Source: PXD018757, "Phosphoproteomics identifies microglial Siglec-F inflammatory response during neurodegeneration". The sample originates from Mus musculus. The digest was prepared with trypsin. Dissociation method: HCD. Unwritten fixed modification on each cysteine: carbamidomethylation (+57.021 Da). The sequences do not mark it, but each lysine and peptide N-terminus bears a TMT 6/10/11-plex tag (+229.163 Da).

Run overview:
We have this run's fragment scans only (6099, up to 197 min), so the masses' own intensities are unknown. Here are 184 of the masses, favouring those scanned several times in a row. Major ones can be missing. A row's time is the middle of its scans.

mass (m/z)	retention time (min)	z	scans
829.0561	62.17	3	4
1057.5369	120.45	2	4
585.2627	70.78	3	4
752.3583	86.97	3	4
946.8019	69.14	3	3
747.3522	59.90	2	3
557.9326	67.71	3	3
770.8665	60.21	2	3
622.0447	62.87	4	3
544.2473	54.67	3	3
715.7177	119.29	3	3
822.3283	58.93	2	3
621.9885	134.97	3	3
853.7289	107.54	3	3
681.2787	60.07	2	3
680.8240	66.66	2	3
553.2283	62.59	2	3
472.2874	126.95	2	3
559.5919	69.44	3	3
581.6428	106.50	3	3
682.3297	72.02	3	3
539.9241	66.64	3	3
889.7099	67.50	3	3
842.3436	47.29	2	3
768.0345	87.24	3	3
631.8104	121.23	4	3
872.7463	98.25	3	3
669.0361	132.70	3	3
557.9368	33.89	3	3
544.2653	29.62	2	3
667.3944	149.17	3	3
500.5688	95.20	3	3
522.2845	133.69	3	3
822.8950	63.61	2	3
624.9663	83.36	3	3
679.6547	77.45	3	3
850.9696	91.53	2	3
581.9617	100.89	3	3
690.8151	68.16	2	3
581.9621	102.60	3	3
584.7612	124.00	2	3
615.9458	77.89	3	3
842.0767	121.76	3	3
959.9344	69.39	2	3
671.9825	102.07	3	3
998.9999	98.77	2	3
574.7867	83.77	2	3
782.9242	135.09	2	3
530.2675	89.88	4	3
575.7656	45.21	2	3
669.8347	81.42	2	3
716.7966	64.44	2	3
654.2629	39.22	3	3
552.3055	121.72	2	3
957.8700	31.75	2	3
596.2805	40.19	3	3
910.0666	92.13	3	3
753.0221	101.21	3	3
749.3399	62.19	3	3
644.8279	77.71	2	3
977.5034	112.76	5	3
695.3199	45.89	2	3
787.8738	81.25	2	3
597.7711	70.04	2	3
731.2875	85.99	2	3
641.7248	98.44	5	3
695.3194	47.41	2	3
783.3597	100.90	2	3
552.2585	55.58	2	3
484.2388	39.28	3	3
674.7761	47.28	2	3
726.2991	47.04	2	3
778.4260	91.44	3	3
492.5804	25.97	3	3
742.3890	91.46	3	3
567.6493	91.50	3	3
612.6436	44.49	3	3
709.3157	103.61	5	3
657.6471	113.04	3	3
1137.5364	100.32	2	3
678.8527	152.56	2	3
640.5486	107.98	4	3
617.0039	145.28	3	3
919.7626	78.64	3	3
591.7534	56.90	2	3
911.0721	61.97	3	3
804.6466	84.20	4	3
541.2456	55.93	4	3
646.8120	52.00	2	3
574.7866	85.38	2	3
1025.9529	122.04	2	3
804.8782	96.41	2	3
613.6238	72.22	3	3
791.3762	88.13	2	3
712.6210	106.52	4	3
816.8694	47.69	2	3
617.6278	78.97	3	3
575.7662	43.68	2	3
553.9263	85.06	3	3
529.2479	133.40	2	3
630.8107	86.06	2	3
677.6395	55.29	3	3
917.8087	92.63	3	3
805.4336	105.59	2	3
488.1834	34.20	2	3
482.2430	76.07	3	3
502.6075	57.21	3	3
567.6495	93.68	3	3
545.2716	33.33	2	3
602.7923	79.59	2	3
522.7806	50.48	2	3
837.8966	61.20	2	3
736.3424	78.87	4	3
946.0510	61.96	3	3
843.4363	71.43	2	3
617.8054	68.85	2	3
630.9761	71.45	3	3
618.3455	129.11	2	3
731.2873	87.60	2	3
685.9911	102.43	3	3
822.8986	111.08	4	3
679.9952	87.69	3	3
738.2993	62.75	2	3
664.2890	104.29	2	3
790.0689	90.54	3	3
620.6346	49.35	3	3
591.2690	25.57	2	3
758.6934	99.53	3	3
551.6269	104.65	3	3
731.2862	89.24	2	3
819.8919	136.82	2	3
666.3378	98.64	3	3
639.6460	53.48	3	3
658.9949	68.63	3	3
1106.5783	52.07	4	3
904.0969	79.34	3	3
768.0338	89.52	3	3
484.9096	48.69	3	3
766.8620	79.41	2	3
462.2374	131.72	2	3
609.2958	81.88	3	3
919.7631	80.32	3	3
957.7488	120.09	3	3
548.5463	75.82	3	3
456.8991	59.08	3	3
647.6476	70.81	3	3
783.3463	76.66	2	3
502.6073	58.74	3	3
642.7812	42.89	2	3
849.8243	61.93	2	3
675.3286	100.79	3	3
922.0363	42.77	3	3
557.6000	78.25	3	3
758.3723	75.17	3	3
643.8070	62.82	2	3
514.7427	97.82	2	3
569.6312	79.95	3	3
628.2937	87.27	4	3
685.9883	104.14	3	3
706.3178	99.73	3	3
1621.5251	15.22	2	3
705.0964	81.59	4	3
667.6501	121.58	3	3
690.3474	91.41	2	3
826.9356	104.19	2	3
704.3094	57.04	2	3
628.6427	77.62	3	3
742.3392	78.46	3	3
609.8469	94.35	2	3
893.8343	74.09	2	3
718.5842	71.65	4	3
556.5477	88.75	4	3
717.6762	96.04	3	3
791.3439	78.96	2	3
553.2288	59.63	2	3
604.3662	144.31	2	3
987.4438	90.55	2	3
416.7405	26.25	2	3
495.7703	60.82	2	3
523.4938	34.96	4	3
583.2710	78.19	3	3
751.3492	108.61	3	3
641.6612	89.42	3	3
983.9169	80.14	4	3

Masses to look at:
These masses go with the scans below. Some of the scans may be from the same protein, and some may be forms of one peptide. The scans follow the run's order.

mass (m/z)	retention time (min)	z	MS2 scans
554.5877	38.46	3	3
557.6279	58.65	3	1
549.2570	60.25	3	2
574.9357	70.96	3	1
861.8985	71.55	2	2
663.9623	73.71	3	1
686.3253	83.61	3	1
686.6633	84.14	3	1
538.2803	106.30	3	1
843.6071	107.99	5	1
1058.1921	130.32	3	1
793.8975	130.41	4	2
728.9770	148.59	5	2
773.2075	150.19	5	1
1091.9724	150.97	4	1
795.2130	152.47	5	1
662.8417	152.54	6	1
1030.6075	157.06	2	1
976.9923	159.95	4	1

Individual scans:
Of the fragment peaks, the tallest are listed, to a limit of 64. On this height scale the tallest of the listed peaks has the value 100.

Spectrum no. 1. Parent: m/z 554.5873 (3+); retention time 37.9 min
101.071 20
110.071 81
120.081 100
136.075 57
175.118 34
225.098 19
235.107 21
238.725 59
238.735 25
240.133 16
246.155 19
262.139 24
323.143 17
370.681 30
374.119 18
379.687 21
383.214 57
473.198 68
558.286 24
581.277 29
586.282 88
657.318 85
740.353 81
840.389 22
Sequence: Y(ph)LATASTM(ox)DHAR
How sure: very high
From: Myelin basic protein (Mbp, P04370)
Assignments: 175.118 -> y1+; 246.155 -> y2+; 383.214 -> y3+; 323.143 -> y5++; 473.198 -> b1+; 586.282 -> b2+; 657.318 -> b3+; 581.277 -> y5-CH4SO+; 840.389 -> y8-CH4SO+; 740.353 -> b4-H2O+; 558.286 -> a2+; 110.071 -> H immonium; 136.075 -> Y immonium

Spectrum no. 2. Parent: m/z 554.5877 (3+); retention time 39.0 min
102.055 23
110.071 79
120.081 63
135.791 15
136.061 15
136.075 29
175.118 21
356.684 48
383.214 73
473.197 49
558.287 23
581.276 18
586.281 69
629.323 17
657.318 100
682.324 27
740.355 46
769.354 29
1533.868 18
Same precursor as scan 1. Recurring here: that scan's b1+, b2+, b3+, y1+ and y3+.
Sequence: Y(ph)LATASTM(ox)DHAR
How sure: high
From: Myelin basic protein (Mbp, P04370)
Assignments: 175.118 -> y1+; 383.214 -> y3+; 473.197 -> b1+; 586.281 -> b2+; 657.318 -> b3+; 581.276 -> y5-CH4SO+; 682.324 -> y6-CH4SO+; 769.354 -> y7-CH4SO+; 740.355 -> b4-H2O+; 558.287 -> a2+; 629.323 -> a3+; 110.071 -> H immonium; 136.075 -> Y immonium

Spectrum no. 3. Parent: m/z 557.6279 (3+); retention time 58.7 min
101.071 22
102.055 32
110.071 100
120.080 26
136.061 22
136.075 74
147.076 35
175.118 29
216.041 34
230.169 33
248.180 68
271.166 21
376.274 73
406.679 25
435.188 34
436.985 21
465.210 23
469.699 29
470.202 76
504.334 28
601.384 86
Sequence: TTHY(ph)GSLPQK with an M+1 precursor
How sure: moderate
From: Myelin basic protein (Mbp, P04370), if the peptide is right
Assignments: 376.274 -> y1+; 504.334 -> y2+; 601.384 -> y3+; 406.679 -> b4++; 435.188 -> b5++; 469.699 -> b6-H2O++; 101.071 -> Q immonium; 110.071 -> H immonium; 136.075 -> Y immonium; 216.041 -> Y(ph) immonium; 230.169 -> tag ion; 470.202 -> b6-H2O++ 13C

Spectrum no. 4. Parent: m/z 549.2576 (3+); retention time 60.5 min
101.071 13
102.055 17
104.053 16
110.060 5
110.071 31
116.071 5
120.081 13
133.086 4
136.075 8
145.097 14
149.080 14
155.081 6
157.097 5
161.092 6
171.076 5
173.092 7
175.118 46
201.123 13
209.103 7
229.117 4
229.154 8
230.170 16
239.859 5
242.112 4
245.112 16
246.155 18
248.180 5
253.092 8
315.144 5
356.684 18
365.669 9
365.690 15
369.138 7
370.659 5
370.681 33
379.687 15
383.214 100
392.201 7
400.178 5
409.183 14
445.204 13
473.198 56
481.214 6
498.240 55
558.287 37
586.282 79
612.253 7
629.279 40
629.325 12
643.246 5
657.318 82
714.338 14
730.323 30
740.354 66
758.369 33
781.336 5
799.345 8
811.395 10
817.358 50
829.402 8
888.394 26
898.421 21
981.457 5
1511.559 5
Relative to scan 1, the neutral mass is about 15.99 Da lighter. The peaks in common include that scan's b1+, b2+, b3+, y1+, y2+ and y3+. Shifted by that mass, divided by the ion's charge: that scan's y5++ to 315.144.
Sequence: Y(ph)LATASTMDHAR
How sure: very high
From: Myelin basic protein (Mbp, P04370)
Assignments: 175.118 -> y1+; 246.155 -> y2+; 383.214 -> y3+; 498.240 -> y4+; 629.279 -> y5+; 315.144 -> y5++; 730.323 -> y6+; 365.669 -> y6++; 817.358 -> y7+; 409.183 -> y7++; 888.394 -> y8+; 473.198 -> b1+; 586.282 -> b2+; 657.318 -> b3+; 758.369 -> b4+; 829.402 -> b5+; 481.214 -> y4-NH3+; 612.253 -> y5-NH3+; 799.345 -> y7-H2O+; 400.178 -> y7-H2O++; 740.354 -> b4-H2O+; 811.395 -> b5-H2O+; 898.421 -> b6-H2O+; 445.204 -> a1+; 558.287 -> a2+; 629.325 -> a3+; 145.097 -> internal AT-CO; 155.081 -> internal AT-H2O; 173.092 -> internal AT; 209.103 -> internal HA; 253.092 -> internal DH; 104.053 -> M immonium; 110.071 -> H immonium; 136.075 -> Y immonium; 230.170 -> tag ion

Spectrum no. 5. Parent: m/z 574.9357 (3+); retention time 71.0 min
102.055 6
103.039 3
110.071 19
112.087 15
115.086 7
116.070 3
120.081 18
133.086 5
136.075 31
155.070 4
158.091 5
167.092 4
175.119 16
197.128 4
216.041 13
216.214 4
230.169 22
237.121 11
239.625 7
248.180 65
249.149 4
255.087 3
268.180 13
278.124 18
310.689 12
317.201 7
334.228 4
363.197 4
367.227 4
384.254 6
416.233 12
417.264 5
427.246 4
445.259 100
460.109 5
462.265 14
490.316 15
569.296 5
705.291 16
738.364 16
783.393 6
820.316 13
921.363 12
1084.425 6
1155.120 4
Sequence: SQPPYTDY(ph)VSTR
How sure: very high
From: Serine/threonine-protein kinase MAK (Mak, Q04859)
Assignments: 175.119 -> y1+; 363.197 -> y3+; 462.265 -> y4+; 705.291 -> y5+; 820.316 -> y6+; 921.363 -> y7+; 1084.425 -> y8+; 317.201 -> b1+; 445.259 -> b2+; 158.091 -> y1-NH3+; 427.246 -> b2-H2O+; 417.264 -> a2+; 460.109 -> internal TDY(ph); 112.087 -> R-NH3 immonium; 136.075 -> Y immonium; 216.041 -> Y(ph) immonium; 230.169 -> tag ion

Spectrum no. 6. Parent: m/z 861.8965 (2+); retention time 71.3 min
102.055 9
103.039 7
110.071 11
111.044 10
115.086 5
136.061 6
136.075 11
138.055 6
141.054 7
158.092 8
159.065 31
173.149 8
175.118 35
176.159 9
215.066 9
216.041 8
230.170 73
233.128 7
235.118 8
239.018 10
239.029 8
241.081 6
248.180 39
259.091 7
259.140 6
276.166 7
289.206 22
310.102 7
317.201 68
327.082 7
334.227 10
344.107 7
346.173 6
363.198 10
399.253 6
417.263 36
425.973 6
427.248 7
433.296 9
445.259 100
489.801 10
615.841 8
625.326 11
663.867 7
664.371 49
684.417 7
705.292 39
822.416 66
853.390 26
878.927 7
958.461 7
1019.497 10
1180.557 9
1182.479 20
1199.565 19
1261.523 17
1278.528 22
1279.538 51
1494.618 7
Same neutral mass as scan 5, at another charge and at about the same time. Shared peaks include scan 5's b1+, b2+, y1+, y3+ and y5+.
Sequence: SQPPYTDY(ph)VSTR
How sure: low
Lower-ranked matches: SQPPY(ph)TDYVSTR [very low]; SQPPYT(ph)DYVSTR [very low]
These differ only in where the modification sits.
From: Serine/threonine-protein kinase MAK (Mak, Q04859)
Assignments for the first candidate: 175.118 -> y1+; 276.166 -> y2+; 363.198 -> y3+; 705.292 -> y5+; 1278.528 -> y10+; 317.201 -> b1+; 445.259 -> b2+; 1261.523 -> b8+; 158.092 -> y1-NH3+; 259.140 -> y2-NH3+; 346.173 -> y3-NH3+; 427.248 -> b2-H2O+; 289.206 -> a1+; 417.263 -> a2+; 853.390 -> precursor-NH3++; 136.075 -> Y immonium; 216.041 -> Y(ph) immonium; 230.170 -> tag ion

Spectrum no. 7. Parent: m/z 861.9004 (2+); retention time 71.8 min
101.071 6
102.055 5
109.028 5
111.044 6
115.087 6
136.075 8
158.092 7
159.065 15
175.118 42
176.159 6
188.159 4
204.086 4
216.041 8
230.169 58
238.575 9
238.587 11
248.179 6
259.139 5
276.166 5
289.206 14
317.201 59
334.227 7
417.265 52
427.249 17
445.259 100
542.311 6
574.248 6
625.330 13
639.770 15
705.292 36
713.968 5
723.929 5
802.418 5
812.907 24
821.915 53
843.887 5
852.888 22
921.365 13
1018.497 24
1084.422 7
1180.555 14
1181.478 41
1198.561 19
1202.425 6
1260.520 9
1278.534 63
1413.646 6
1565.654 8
Same neutral mass as scan 5, at another charge. Recurring here: scan 5's b1+, b2+, y1+, y5+, y7+ and y8+.
Sequence: SQPPYTDY(ph)VSTR
How sure: very high
From: Serine/threonine-protein kinase MAK (Mak, Q04859)
Assignments: 175.118 -> y1+; 276.166 -> y2+; 705.292 -> y5+; 921.365 -> y7+; 1084.422 -> y8+; 1181.478 -> y9+; 1278.534 -> y10+; 639.770 -> y10++; 317.201 -> b1+; 445.259 -> b2+; 542.311 -> b3+; 802.418 -> b5+; 1018.497 -> b7+; 158.092 -> y1-NH3+; 259.139 -> y2-NH3+; 1260.520 -> y10-H2O+; 427.249 -> b2-H2O+; 289.206 -> a1+; 417.265 -> a2+; 812.907 -> precursor-H3PO4++; 852.888 -> precursor-H2O++; 574.248 -> internal PPYTD; 101.071 -> Q immonium; 136.075 -> Y immonium; 216.041 -> Y(ph) immonium; 230.169 -> tag ion

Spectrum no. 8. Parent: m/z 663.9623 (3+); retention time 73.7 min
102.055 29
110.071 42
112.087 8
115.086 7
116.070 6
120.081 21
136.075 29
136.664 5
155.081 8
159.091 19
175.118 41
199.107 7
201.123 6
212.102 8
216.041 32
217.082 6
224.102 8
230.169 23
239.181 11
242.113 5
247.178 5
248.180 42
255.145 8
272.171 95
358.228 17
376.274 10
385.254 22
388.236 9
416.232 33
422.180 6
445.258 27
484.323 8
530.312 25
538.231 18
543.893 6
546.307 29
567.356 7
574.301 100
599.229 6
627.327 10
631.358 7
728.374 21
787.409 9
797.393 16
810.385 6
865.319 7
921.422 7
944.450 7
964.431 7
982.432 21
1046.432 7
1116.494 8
Sequence: QSEPGSEGDY(ph)M(ox)VLPR
How sure: very high
From: Adhesion G protein-coupled receptor B2 (Adgrb2, Q8CGM1)
Assignments: 175.118 -> y1+; 272.171 -> y2+; 385.254 -> y3+; 484.323 -> y4+; 631.358 -> y5+; 1046.432 -> y8+; 358.228 -> b1+; 445.258 -> b2+; 574.301 -> b3+; 728.374 -> b5+; 944.450 -> b7+; 1116.494 -> b9+; 255.145 -> y2-NH3+; 567.356 -> y5-CH4SO+; 810.385 -> y6-CH4SO+; 982.432 -> y8-CH4SO+; 797.393 -> b6-H2O+; 546.307 -> a3+; 155.081 -> internal PG; 217.082 -> internal SE; 224.102 -> internal PGS-H2O; 242.113 -> internal PGS; 102.055 -> E immonium; 112.087 -> R-NH3 immonium; 136.075 -> Y immonium; 216.041 -> Y(ph) immonium; 230.169 -> tag ion

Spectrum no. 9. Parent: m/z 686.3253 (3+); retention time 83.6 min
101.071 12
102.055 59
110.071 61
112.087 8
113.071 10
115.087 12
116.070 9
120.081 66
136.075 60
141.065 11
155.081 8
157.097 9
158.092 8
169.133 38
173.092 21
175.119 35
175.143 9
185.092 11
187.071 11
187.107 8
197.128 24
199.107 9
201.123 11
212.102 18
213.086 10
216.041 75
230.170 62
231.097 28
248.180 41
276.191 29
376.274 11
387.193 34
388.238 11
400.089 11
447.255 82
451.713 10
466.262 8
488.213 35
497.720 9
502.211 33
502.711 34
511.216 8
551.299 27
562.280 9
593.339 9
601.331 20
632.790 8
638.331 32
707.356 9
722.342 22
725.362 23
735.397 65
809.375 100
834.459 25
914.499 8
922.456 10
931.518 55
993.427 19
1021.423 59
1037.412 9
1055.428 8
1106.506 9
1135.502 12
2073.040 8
Sequence: SAYSSY(ph)SAPVSSSLSVR
How sure: high
From: Neurofilament light polypeptide (Nefl, P08551)
Assignments: 175.119 -> y1+; 735.397 -> y7+; 834.459 -> y8+; 931.518 -> y9+; 466.262 -> y9++; 388.238 -> b2+; 551.299 -> b3+; 638.331 -> b4+; 725.362 -> b5+; 1055.428 -> b7+; 158.092 -> y1-NH3+; 914.499 -> y9-NH3+; 707.356 -> b5-H2O+; 1037.412 -> b7-H2O+; 112.087 -> R-NH3 immonium; 136.075 -> Y immonium; 216.041 -> Y(ph) immonium; 230.170 -> tag ion

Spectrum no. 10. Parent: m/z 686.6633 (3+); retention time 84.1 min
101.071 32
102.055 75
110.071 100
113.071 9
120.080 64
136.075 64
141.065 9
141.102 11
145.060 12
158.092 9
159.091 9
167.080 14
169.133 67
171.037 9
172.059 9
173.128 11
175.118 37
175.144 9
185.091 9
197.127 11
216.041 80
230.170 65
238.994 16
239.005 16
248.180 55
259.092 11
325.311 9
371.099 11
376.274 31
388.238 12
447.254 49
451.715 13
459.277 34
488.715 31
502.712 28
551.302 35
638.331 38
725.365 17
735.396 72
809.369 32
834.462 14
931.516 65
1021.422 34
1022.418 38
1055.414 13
Sequence: SAYSSY(ph)SAPVSSSLSVR with an M+1 precursor
How sure: very high
From: Neurofilament light polypeptide (Nefl, P08551)
Assignments: 175.118 -> y1+; 735.396 -> y7+; 834.462 -> y8+; 931.516 -> y9+; 388.238 -> b2+; 551.302 -> b3+; 638.331 -> b4+; 725.365 -> b5+; 1055.414 -> b7+; 158.092 -> y1-NH3+; 136.075 -> Y immonium; 216.041 -> Y(ph) immonium; 230.170 -> tag ion

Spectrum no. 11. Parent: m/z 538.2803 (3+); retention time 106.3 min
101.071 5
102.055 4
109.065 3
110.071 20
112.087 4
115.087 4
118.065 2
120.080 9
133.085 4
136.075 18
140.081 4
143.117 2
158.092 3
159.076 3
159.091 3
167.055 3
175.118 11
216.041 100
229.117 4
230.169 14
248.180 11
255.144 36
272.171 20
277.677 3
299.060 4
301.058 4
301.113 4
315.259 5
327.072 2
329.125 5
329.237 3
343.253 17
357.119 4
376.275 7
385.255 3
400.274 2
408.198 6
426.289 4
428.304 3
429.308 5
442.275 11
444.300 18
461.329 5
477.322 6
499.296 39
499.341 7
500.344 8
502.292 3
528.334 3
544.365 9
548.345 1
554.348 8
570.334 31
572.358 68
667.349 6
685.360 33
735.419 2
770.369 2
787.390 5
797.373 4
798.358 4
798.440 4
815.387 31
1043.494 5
Sequence: ITQY(ph)LDAGGIPR
How sure: very high
From: Calcium/calmodulin-dependent protein kinase type II subunit alpha (Camk2a, P11798)
Assignments: 175.118 -> y1+; 272.171 -> y2+; 385.255 -> y3+; 442.275 -> y4+; 499.296 -> y5+; 570.334 -> y6+; 685.360 -> y7+; 798.440 -> y8+; 343.253 -> b1+; 444.300 -> b2+; 572.358 -> b3+; 815.387 -> b4+; 1043.494 -> b6+; 158.092 -> y1-NH3+; 255.144 -> y2-NH3+; 667.349 -> y7-H2O+; 426.289 -> b2-H2O+; 554.348 -> b3-H2O+; 797.373 -> b4-H2O+; 798.358 -> b4-NH3+; 315.259 -> a1+; 544.365 -> a3+; 787.390 -> a4+; 229.117 -> internal LD; 301.113 -> internal DAGG; 329.125 -> internal Y(ph)L-CO; 357.119 -> internal Y(ph)L; 101.071 -> Q immonium; 112.087 -> R-NH3 immonium; 136.075 -> Y immonium; 216.041 -> Y(ph) immonium; 230.169 -> tag ion

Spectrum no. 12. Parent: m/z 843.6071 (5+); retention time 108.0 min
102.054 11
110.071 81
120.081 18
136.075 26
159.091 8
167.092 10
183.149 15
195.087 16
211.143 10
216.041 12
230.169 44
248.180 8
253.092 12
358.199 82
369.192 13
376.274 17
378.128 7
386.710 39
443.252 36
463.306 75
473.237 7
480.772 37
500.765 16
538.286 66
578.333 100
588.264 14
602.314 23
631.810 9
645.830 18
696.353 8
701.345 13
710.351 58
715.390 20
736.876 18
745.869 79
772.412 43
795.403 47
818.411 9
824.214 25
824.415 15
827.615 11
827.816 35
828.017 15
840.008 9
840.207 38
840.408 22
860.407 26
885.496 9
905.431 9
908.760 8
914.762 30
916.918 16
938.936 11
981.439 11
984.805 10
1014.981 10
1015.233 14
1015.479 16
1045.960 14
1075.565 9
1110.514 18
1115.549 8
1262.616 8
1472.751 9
Sequence: KEEDDQSEAVY(ph)EEMKYPIFDDLGHDSK
How sure: very high
From: Neuronal tyrosine-phosphorylated phosphoinositide-3-kinase adapter 2 (Nyap2, Q8BM65)
Assignments: 376.274 -> y1+; 463.306 -> y2+; 578.333 -> y3+; 715.390 -> y4+; 358.199 -> y4++; 772.412 -> y5+; 386.710 -> y5++; 885.496 -> y6+; 443.252 -> y6++; 500.765 -> y7++; 1115.549 -> y8+; 1262.616 -> y9+; 631.810 -> y9++; 1472.751 -> y11+; 736.876 -> y11++; 818.411 -> y12++; 480.772 -> b4++; 1075.565 -> b5+; 538.286 -> b5++; 602.314 -> b6++; 645.830 -> b7++; 710.351 -> b8++; 745.869 -> b9++; 795.403 -> b10++; 916.918 -> b11++; 981.439 -> b12++; 1045.960 -> b13++; 860.407 -> b15+++; 914.762 -> b16+++; 984.805 -> b18+++; 1110.514 -> b21+++; 701.345 -> b8-H2O++; 840.008 -> precursor-H2O^5; 840.207 -> precursor-NH3^5; 167.092 -> internal GH-CO; 183.149 -> internal PI-CO; 195.087 -> internal GH; 211.143 -> internal PI; 253.092 -> internal HD; 378.128 -> internal FDD; 473.237 -> internal PIFD; 588.264 -> internal PIFDD; 102.054 -> E immonium; 110.071 -> H immonium; 120.081 -> F immonium; 136.075 -> Y immonium; 216.041 -> Y(ph) immonium; 230.169 -> tag ion; 840.408 -> precursor-NH3^5 13C

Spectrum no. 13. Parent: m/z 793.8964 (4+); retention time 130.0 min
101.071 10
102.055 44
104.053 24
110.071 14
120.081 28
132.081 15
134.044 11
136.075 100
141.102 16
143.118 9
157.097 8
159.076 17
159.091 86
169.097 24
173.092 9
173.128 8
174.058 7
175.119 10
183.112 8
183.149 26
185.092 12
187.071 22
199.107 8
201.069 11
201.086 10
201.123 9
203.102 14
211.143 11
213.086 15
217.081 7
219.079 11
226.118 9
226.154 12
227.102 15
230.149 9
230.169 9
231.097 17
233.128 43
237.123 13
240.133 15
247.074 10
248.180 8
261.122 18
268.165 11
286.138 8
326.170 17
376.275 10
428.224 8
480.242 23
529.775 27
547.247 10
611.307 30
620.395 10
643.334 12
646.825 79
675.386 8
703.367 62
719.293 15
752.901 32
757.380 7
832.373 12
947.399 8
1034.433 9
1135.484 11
Sequence: YAETHQVYALVLVSAYTSDLGDENER
How sure: very high
From: Serine hydrolase RBBP9 (Rbbp9, O88851)
Assignments: 175.119 -> y1+; 547.247 -> y4+; 719.293 -> y6+; 832.373 -> y7+; 947.399 -> y8+; 1034.433 -> y9+; 1135.484 -> y10+; 480.242 -> b6++; 529.775 -> b7++; 611.307 -> b8++; 646.825 -> b9++; 703.367 -> b10++; 752.901 -> b11++; 286.138 -> internal DLG; 101.071 -> Q immonium; 102.055 -> E immonium; 110.071 -> H immonium; 136.075 -> Y immonium; 230.169 -> tag ion

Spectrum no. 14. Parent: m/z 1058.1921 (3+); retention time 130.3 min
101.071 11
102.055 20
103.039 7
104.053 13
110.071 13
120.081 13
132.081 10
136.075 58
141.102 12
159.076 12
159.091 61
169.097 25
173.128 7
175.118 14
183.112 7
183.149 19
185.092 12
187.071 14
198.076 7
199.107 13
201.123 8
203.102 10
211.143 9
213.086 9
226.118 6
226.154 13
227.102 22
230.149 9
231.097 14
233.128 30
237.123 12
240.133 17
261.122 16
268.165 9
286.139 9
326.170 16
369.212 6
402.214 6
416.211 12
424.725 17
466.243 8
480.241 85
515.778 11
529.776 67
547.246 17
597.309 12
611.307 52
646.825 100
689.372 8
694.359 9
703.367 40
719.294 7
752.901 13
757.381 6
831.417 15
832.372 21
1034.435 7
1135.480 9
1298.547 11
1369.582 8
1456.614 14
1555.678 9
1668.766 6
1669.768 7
Same neutral mass as scan 13, in a different charge state and at about the same time. The peaks in common include scan 13's b10++, b11++, y1+, y4+, y6+, y7+, y9+ and y10+.
Sequence: YAETHQVYALVLVSAYTSDLGDENER
How sure: very high
From: Serine hydrolase RBBP9 (Rbbp9, O88851)
Assignments: 175.118 -> y1+; 547.246 -> y4+; 719.294 -> y6+; 832.372 -> y7+; 1034.435 -> y9+; 1135.480 -> y10+; 1298.547 -> y11+; 1369.582 -> y12+; 1456.614 -> y13+; 1555.678 -> y14+; 1668.766 -> y15+; 694.359 -> b4+; 831.417 -> b5+; 416.211 -> b5++; 480.241 -> b6++; 529.776 -> b7++; 611.307 -> b8++; 646.825 -> b9++; 703.367 -> b10++; 752.901 -> b11++; 159.076 -> internal SA; 203.102 -> internal ET-CO; 213.086 -> internal ET-H2O; 231.097 -> internal ET; 286.139 -> internal DLG; 101.071 -> Q immonium; 102.055 -> E immonium; 110.071 -> H immonium; 136.075 -> Y immonium; 1669.768 -> y15+ 13C

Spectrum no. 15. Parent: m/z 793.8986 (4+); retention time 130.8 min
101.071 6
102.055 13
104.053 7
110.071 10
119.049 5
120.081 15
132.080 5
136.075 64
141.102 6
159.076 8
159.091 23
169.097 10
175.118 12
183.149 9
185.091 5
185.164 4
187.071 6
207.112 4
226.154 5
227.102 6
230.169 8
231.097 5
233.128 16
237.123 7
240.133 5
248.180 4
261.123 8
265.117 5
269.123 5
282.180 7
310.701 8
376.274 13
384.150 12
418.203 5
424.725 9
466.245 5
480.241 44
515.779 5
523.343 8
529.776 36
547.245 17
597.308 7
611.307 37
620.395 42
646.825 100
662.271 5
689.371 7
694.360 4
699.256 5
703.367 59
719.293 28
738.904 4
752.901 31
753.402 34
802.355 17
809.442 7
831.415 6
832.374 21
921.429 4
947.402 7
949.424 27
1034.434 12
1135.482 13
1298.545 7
Same precursor as scan 13. Shared peaks include scan 13's b11++, y1+, y4+, y6+, y7+, y8+, y9+ and y10+.
Sequence: YAETHQVYALVLVSAYTSDLGDENER
How sure: high
From: Serine hydrolase RBBP9 (Rbbp9, O88851)
Assignments: 175.118 -> y1+; 418.203 -> y3+; 547.245 -> y4+; 662.271 -> y5+; 719.293 -> y6+; 832.374 -> y7+; 947.402 -> y8+; 1034.434 -> y9+; 1135.482 -> y10+; 1298.545 -> y11+; 694.360 -> b4+; 831.415 -> b5+; 480.241 -> b6++; 529.776 -> b7++; 611.307 -> b8++; 646.825 -> b9++; 703.367 -> b10++; 752.901 -> b11++; 809.442 -> b12++; 159.076 -> internal SA; 231.097 -> internal ET; 237.123 -> internal YT-CO; 265.117 -> internal YT; 101.071 -> Q immonium; 102.055 -> E immonium; 110.071 -> H immonium; 136.075 -> Y immonium; 230.169 -> tag ion; 753.402 -> b11++ 13C

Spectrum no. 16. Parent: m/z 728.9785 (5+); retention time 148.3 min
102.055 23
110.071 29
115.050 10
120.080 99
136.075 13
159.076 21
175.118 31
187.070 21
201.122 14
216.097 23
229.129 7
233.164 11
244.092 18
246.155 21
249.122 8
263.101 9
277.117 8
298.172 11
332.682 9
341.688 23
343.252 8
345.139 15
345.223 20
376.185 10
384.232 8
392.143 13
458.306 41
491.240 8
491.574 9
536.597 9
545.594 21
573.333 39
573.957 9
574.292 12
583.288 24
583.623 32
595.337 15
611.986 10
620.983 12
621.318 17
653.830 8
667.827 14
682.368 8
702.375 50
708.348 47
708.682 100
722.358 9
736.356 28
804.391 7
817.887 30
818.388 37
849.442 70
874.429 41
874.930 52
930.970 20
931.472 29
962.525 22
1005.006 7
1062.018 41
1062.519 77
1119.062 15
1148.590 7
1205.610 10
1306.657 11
Sequence: LHDSISEEGHHYLIFDLVTGGELFEDIVAR
How sure: high
From: Calcium/calmodulin-dependent protein kinase type II subunit alpha (Camk2a, P11798)
Assignments: 175.118 -> y1+; 246.155 -> y2+; 345.223 -> y3+; 458.306 -> y4+; 573.333 -> y5+; 702.375 -> y6+; 849.442 -> y7+; 962.525 -> y8+; 1148.590 -> y10+; 1205.610 -> y11+; 1306.657 -> y12+; 653.830 -> y12++; 343.252 -> b1+; 595.337 -> b3+; 298.172 -> b3++; 682.368 -> b4+; 341.688 -> b4++; 667.827 -> b10++; 736.356 -> b11++; 491.240 -> b11+++; 817.887 -> b12++; 545.594 -> b12+++; 874.429 -> b13++; 583.288 -> b13+++; 930.970 -> b14++; 620.983 -> b14+++; 1062.018 -> b16++; 708.348 -> b16+++; 931.472 -> b23+++; 229.129 -> y2-NH3+; 332.682 -> b4-H2O++; 115.050 -> internal GG; 159.076 -> internal TG; 187.070 -> internal EG; 201.122 -> internal SI; 216.097 -> internal TGG; 244.092 -> internal GGE; 249.122 -> internal FE-CO; 263.101 -> internal FD; 277.117 -> internal FE; 345.139 -> internal TGGE; 376.185 -> internal IFD; 392.143 -> internal FED; 102.055 -> E immonium; 110.071 -> H immonium; 120.080 -> F immonium; 136.075 -> Y immonium; 491.574 -> b11+++ 13C; 583.623 -> b13+++ 13C; 621.318 -> b14+++ 13C; 708.682 -> b16+++ 13C; 818.388 -> b12++ 13C; 874.930 -> b13++ 13C; 1062.519 -> b16++ 13C

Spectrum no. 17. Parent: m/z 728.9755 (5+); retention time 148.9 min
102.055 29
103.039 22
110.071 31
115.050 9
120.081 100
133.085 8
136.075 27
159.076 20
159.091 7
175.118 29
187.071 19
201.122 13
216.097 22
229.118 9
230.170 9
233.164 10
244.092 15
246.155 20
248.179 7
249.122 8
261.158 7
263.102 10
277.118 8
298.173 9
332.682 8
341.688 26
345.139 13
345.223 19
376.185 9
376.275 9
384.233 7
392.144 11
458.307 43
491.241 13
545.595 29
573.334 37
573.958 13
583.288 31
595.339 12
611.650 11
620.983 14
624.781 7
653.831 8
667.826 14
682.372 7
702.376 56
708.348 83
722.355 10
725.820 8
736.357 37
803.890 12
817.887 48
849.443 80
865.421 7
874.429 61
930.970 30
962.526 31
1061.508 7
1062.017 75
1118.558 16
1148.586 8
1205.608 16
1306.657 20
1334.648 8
The same precursor as scan 16. Shared peaks include scan 16's y5+, y6+, y7+, y8+, y10+, y11+, y12+ and y12++.
Sequence: LHDSISEEGHHYLIFDLVTGGELFEDIVAR
How sure: very high
From: Calcium/calmodulin-dependent protein kinase type II subunit alpha (Camk2a, P11798)
Assignments: 175.118 -> y1+; 246.155 -> y2+; 345.223 -> y3+; 458.307 -> y4+; 573.334 -> y5+; 702.376 -> y6+; 849.443 -> y7+; 962.526 -> y8+; 1148.586 -> y10+; 1205.608 -> y11+; 1306.657 -> y12+; 653.831 -> y12++; 595.339 -> b3+; 298.173 -> b3++; 682.372 -> b4+; 341.688 -> b4++; 1334.648 -> b10+; 667.826 -> b10++; 736.357 -> b11++; 491.241 -> b11+++; 817.887 -> b12++; 545.595 -> b12+++; 874.429 -> b13++; 583.288 -> b13+++; 930.970 -> b14++; 620.983 -> b14+++; 1062.017 -> b16++; 708.348 -> b16+++; 1118.558 -> b17++; 332.682 -> b4-H2O++; 865.421 -> b13-H2O++; 115.050 -> internal GG; 159.076 -> internal TG; 187.071 -> internal EG; 201.122 -> internal SI; 216.097 -> internal TGG; 229.118 -> internal DL; 233.164 -> internal IF-CO; 244.092 -> internal GGE; 249.122 -> internal FE-CO; 261.158 -> internal IF; 263.102 -> internal FD; 277.118 -> internal FE; 345.139 -> internal TGGE; 376.185 -> internal IFD; 392.144 -> internal FED; 102.055 -> E immonium; 110.071 -> H immonium; 120.081 -> F immonium; 136.075 -> Y immonium; 230.170 -> tag ion

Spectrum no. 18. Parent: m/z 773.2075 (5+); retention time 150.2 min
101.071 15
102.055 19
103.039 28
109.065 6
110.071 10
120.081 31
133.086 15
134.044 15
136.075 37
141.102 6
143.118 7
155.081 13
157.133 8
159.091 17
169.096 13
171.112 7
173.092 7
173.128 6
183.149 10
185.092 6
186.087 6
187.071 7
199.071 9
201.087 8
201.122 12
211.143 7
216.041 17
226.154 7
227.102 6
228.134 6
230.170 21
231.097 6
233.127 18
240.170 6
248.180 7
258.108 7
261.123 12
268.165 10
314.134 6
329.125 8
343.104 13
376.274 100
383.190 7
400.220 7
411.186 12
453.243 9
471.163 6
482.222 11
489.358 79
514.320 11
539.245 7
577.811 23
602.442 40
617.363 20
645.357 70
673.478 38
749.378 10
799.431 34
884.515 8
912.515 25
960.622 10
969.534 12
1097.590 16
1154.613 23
Sequence: LGGGMPGLGQGPPTDAPAVDTAEQVY(ph)ISSLALLK
How sure: moderate
From: 26S proteasome non-ATPase regulatory subunit 14 (Psmd14, O35593), if the peptide is right
Assignments: 376.274 -> y1+; 489.358 -> y2+; 602.442 -> y3+; 673.478 -> y4+; 960.622 -> y7+; 514.320 -> b4+; 645.357 -> b5+; 799.431 -> b7+; 912.515 -> b8+; 969.534 -> b9+; 1097.590 -> b10+; 1154.613 -> b11+; 617.363 -> a5+; 884.515 -> a8+; 141.102 -> internal AP-CO; 143.118 -> internal GL-CO; 155.081 -> internal PG; 169.096 -> internal AP; 171.112 -> internal GL; 173.092 -> internal TA; 173.128 -> internal IS-CO; 186.087 -> internal GQ; 187.071 -> internal DA; 201.087 -> internal AE; 201.122 -> internal IS; 228.134 -> internal QV; 258.108 -> internal EQ; 268.165 -> internal PGL; 314.134 -> internal PTD; 343.104 -> internal VY(ph); 383.190 -> internal PAVD; 411.186 -> internal PPTD; 453.243 -> internal PGLGQ; 471.163 -> internal QVY(ph); 482.222 -> internal PPTDA; 101.071 -> Q immonium; 102.055 -> E immonium; 136.075 -> Y immonium; 216.041 -> Y(ph) immonium; 230.170 -> tag ion

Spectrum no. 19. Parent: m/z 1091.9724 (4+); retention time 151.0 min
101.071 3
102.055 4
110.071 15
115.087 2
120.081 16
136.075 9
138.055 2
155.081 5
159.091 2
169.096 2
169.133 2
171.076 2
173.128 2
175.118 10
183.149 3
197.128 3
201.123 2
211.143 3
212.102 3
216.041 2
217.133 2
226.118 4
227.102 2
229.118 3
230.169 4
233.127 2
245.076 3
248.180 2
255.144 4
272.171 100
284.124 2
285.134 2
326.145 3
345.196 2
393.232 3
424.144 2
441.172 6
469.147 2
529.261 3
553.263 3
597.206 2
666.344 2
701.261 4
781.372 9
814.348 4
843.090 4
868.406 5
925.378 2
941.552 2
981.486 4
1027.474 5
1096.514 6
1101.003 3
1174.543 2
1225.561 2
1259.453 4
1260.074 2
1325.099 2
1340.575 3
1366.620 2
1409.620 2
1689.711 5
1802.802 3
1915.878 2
Sequence: YCLDSLDEDSFDIIHFFGNETSPGGNDFEIY(ph)ADPR
How sure: high
From: Phosphomannomutase 1 (Pmm1, O35621)
Assignments: 175.118 -> y1+; 272.171 -> y2+; 701.261 -> y5+; 814.348 -> y6+; 393.232 -> b1+; 553.263 -> b2+; 666.344 -> b3+; 781.372 -> b4+; 868.406 -> b5+; 981.486 -> b6+; 1096.514 -> b7+; 1225.561 -> b8+; 1340.575 -> b9+; 1689.711 -> b12+; 1802.802 -> b13+; 1915.878 -> b14+; 255.144 -> y2-NH3+; 925.378 -> y7-H2O+; 155.081 -> internal PG; 173.128 -> internal SL-CO; 201.123 -> internal SL; 212.102 -> internal PGG; 229.118 -> internal LD; 245.076 -> internal DE; 284.124 -> internal ADP; 285.134 -> internal HF; 326.145 -> internal PGGN; 441.172 -> internal PGGND; 102.055 -> E immonium; 110.071 -> H immonium; 120.081 -> F immonium; 136.075 -> Y immonium; 216.041 -> Y(ph) immonium; 230.169 -> tag ion

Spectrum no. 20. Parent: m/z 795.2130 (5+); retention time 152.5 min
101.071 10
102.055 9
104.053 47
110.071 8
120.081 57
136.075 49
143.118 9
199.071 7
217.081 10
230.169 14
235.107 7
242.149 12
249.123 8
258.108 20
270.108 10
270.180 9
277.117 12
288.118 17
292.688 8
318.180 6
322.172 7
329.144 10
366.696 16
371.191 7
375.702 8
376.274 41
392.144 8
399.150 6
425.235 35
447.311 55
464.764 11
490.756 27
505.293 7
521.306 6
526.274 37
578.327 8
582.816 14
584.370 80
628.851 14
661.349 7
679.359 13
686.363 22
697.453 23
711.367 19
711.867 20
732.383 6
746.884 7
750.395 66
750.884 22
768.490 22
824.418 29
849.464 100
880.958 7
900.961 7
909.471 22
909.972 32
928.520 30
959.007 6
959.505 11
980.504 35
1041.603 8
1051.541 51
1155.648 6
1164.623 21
Sequence: FQSSAVMALQEASEAYLVGLFEDTNLCAIHAK
How sure: very high
From: Histone H3.2 (H3c2, P84228)
Assignments: 376.274 -> y1+; 447.311 -> y2+; 584.370 -> y3+; 292.688 -> y3++; 697.453 -> y4+; 768.490 -> y5+; 928.520 -> y6+; 464.764 -> y6++; 1041.603 -> y7+; 521.306 -> y7++; 1155.648 -> y8+; 578.327 -> y8++; 628.851 -> y9++; 686.363 -> y10++; 750.884 -> y11++; 824.418 -> y12++; 880.958 -> y13++; 909.471 -> y14++; 959.007 -> y15++; 505.293 -> b2+; 679.359 -> b4+; 750.395 -> b5+; 849.464 -> b6+; 980.504 -> b7+; 1051.541 -> b8+; 1164.623 -> b9+; 900.961 -> y14-NH3++; 661.349 -> b4-H2O+; 732.383 -> b5-H2O+; 199.071 -> internal SE-H2O; 217.081 -> internal SE; 235.107 -> internal AY; 242.149 -> internal LQ; 249.123 -> internal FE-CO; 258.108 -> internal QE; 270.108 -> internal EAS-H2O; 270.180 -> internal LVG; 277.117 -> internal FE; 288.118 -> internal EAS; 318.180 -> internal GLF; 329.144 -> internal QEA; 371.191 -> internal LQE; 392.144 -> internal FED; 101.071 -> Q immonium; 102.055 -> E immonium; 104.053 -> M immonium; 110.071 -> H immonium; 120.081 -> F immonium; 136.075 -> Y immonium; 230.169 -> tag ion; 909.972 -> y14++ 13C; 959.505 -> y15++ 13C

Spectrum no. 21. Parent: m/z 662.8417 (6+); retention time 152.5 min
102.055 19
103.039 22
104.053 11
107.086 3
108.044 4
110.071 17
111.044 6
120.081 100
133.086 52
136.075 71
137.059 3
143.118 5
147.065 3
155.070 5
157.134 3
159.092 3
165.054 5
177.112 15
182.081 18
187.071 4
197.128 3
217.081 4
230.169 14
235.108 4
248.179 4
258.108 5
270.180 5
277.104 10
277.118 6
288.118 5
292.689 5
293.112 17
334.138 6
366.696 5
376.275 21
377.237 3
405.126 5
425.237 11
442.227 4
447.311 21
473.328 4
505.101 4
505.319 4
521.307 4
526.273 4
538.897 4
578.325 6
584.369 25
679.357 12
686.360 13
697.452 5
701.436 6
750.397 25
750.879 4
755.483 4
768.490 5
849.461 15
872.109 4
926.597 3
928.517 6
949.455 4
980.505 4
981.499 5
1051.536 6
The same neutral mass as scan 20, in a different charge state and at about the same time. Shared peaks include that scan's y3++, y4+, y5+, y6+, y7++, y8++, y10++ and y11++.
Sequence: FQSSAVMALQEASEAYLVGLFEDTNLCAIHAK
How sure: very high
From: Histone H3.2 (H3c2, P84228)
Assignments: 376.275 -> y1+; 447.311 -> y2+; 584.369 -> y3+; 292.689 -> y3++; 697.452 -> y4+; 768.490 -> y5+; 928.517 -> y6+; 521.307 -> y7++; 578.325 -> y8++; 686.360 -> y10++; 750.879 -> y11++; 377.237 -> b1+; 679.357 -> b4+; 750.397 -> b5+; 849.461 -> b6+; 980.505 -> b7+; 1051.536 -> b8+; 217.081 -> internal SE; 235.108 -> internal AY; 258.108 -> internal QE; 270.180 -> internal LVG; 277.118 -> internal FE; 288.118 -> internal EAS; 442.227 -> internal ALQE; 102.055 -> E immonium; 104.053 -> M immonium; 110.071 -> H immonium; 120.081 -> F immonium; 136.075 -> Y immonium; 230.169 -> tag ion; 981.499 -> b7+ 13C

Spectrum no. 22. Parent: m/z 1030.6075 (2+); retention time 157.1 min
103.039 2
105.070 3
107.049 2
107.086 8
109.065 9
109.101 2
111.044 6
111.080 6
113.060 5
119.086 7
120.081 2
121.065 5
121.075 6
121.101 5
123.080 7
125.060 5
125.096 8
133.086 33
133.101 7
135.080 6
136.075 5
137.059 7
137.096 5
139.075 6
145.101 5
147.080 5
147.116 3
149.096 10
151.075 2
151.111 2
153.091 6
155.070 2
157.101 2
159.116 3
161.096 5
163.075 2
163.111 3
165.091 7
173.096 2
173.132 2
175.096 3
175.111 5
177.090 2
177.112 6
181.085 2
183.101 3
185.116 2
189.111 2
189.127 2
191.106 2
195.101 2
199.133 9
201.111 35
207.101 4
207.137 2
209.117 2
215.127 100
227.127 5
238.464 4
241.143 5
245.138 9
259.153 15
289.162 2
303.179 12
Sequence: none found

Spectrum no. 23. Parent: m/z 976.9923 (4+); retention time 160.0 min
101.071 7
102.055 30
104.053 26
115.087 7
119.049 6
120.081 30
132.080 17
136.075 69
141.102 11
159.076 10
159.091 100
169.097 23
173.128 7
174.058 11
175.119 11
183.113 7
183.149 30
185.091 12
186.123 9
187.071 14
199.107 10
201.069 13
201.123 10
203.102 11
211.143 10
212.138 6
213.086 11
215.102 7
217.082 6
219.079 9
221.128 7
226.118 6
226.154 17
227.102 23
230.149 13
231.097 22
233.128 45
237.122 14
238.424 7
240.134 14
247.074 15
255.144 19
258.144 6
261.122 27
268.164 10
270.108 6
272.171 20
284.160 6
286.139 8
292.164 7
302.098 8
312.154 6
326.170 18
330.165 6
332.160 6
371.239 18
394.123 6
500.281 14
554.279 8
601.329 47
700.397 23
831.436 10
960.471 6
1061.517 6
Sequence: no peptide assigned

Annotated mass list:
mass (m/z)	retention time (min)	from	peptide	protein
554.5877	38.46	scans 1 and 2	Y(ph)LATASTM(ox)DHAR	Mbp
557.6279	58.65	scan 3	TTHY(ph)GSLPQK with an M+1 precursor (uncertain)	Mbp, if the peptide is right
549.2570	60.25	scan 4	Y(ph)LATASTMDHAR	Mbp
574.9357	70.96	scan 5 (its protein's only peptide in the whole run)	SQPPYTDY(ph)VSTR	Mak (rests on one peptide)
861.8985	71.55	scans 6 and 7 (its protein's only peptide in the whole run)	SQPPYTDY(ph)VSTR	Mak (rests on one peptide)
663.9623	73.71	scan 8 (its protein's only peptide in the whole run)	QSEPGSEGDY(ph)M(ox)VLPR	Adgrb2 (rests on one peptide)
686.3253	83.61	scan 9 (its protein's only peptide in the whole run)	SAYSSY(ph)SAPVSSSLSVR	Nefl (rests on one peptide)
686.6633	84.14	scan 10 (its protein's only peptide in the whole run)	SAYSSY(ph)SAPVSSSLSVR with an M+1 precursor	Nefl (rests on one peptide)
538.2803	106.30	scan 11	ITQY(ph)LDAGGIPR	Camk2a
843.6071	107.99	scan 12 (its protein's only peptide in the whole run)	KEEDDQSEAVY(ph)EEMKYPIFDDLGHDSK	Nyap2 (rests on one peptide)
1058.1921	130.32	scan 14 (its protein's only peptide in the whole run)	YAETHQVYALVLVSAYTSDLGDENER	Rbbp9 (rests on one peptide)
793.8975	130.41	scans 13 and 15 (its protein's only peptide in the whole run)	YAETHQVYALVLVSAYTSDLGDENER	Rbbp9 (rests on one peptide)
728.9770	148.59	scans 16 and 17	LHDSISEEGHHYLIFDLVTGGELFEDIVAR	Camk2a
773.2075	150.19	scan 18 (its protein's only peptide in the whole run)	LGGGMPGLGQGPPTDAPAVDTAEQVY(ph)ISSLALLK (uncertain)	Psmd14, if the peptide is right (rests on one peptide)
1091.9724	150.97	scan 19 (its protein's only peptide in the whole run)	YCLDSLDEDSFDIIHFFGNETSPGGNDFEIY(ph)ADPR	Pmm1 (rests on one peptide)
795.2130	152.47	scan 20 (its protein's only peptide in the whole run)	FQSSAVMALQEASEAYLVGLFEDTNLCAIHAK	H3c2 (rests on one peptide)
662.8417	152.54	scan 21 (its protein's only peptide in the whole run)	FQSSAVMALQEASEAYLVGLFEDTNLCAIHAK	H3c2 (rests on one peptide)
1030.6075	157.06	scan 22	unknown	-
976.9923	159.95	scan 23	unknown	-

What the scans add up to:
- Scans 11, 16 and 17: 2 peptides of Calcium/calmodulin-dependent protein kinase type II subunit alpha (Camk2a, P11798). These scans cover residues 75-104 and 434-445 of its 478 residues.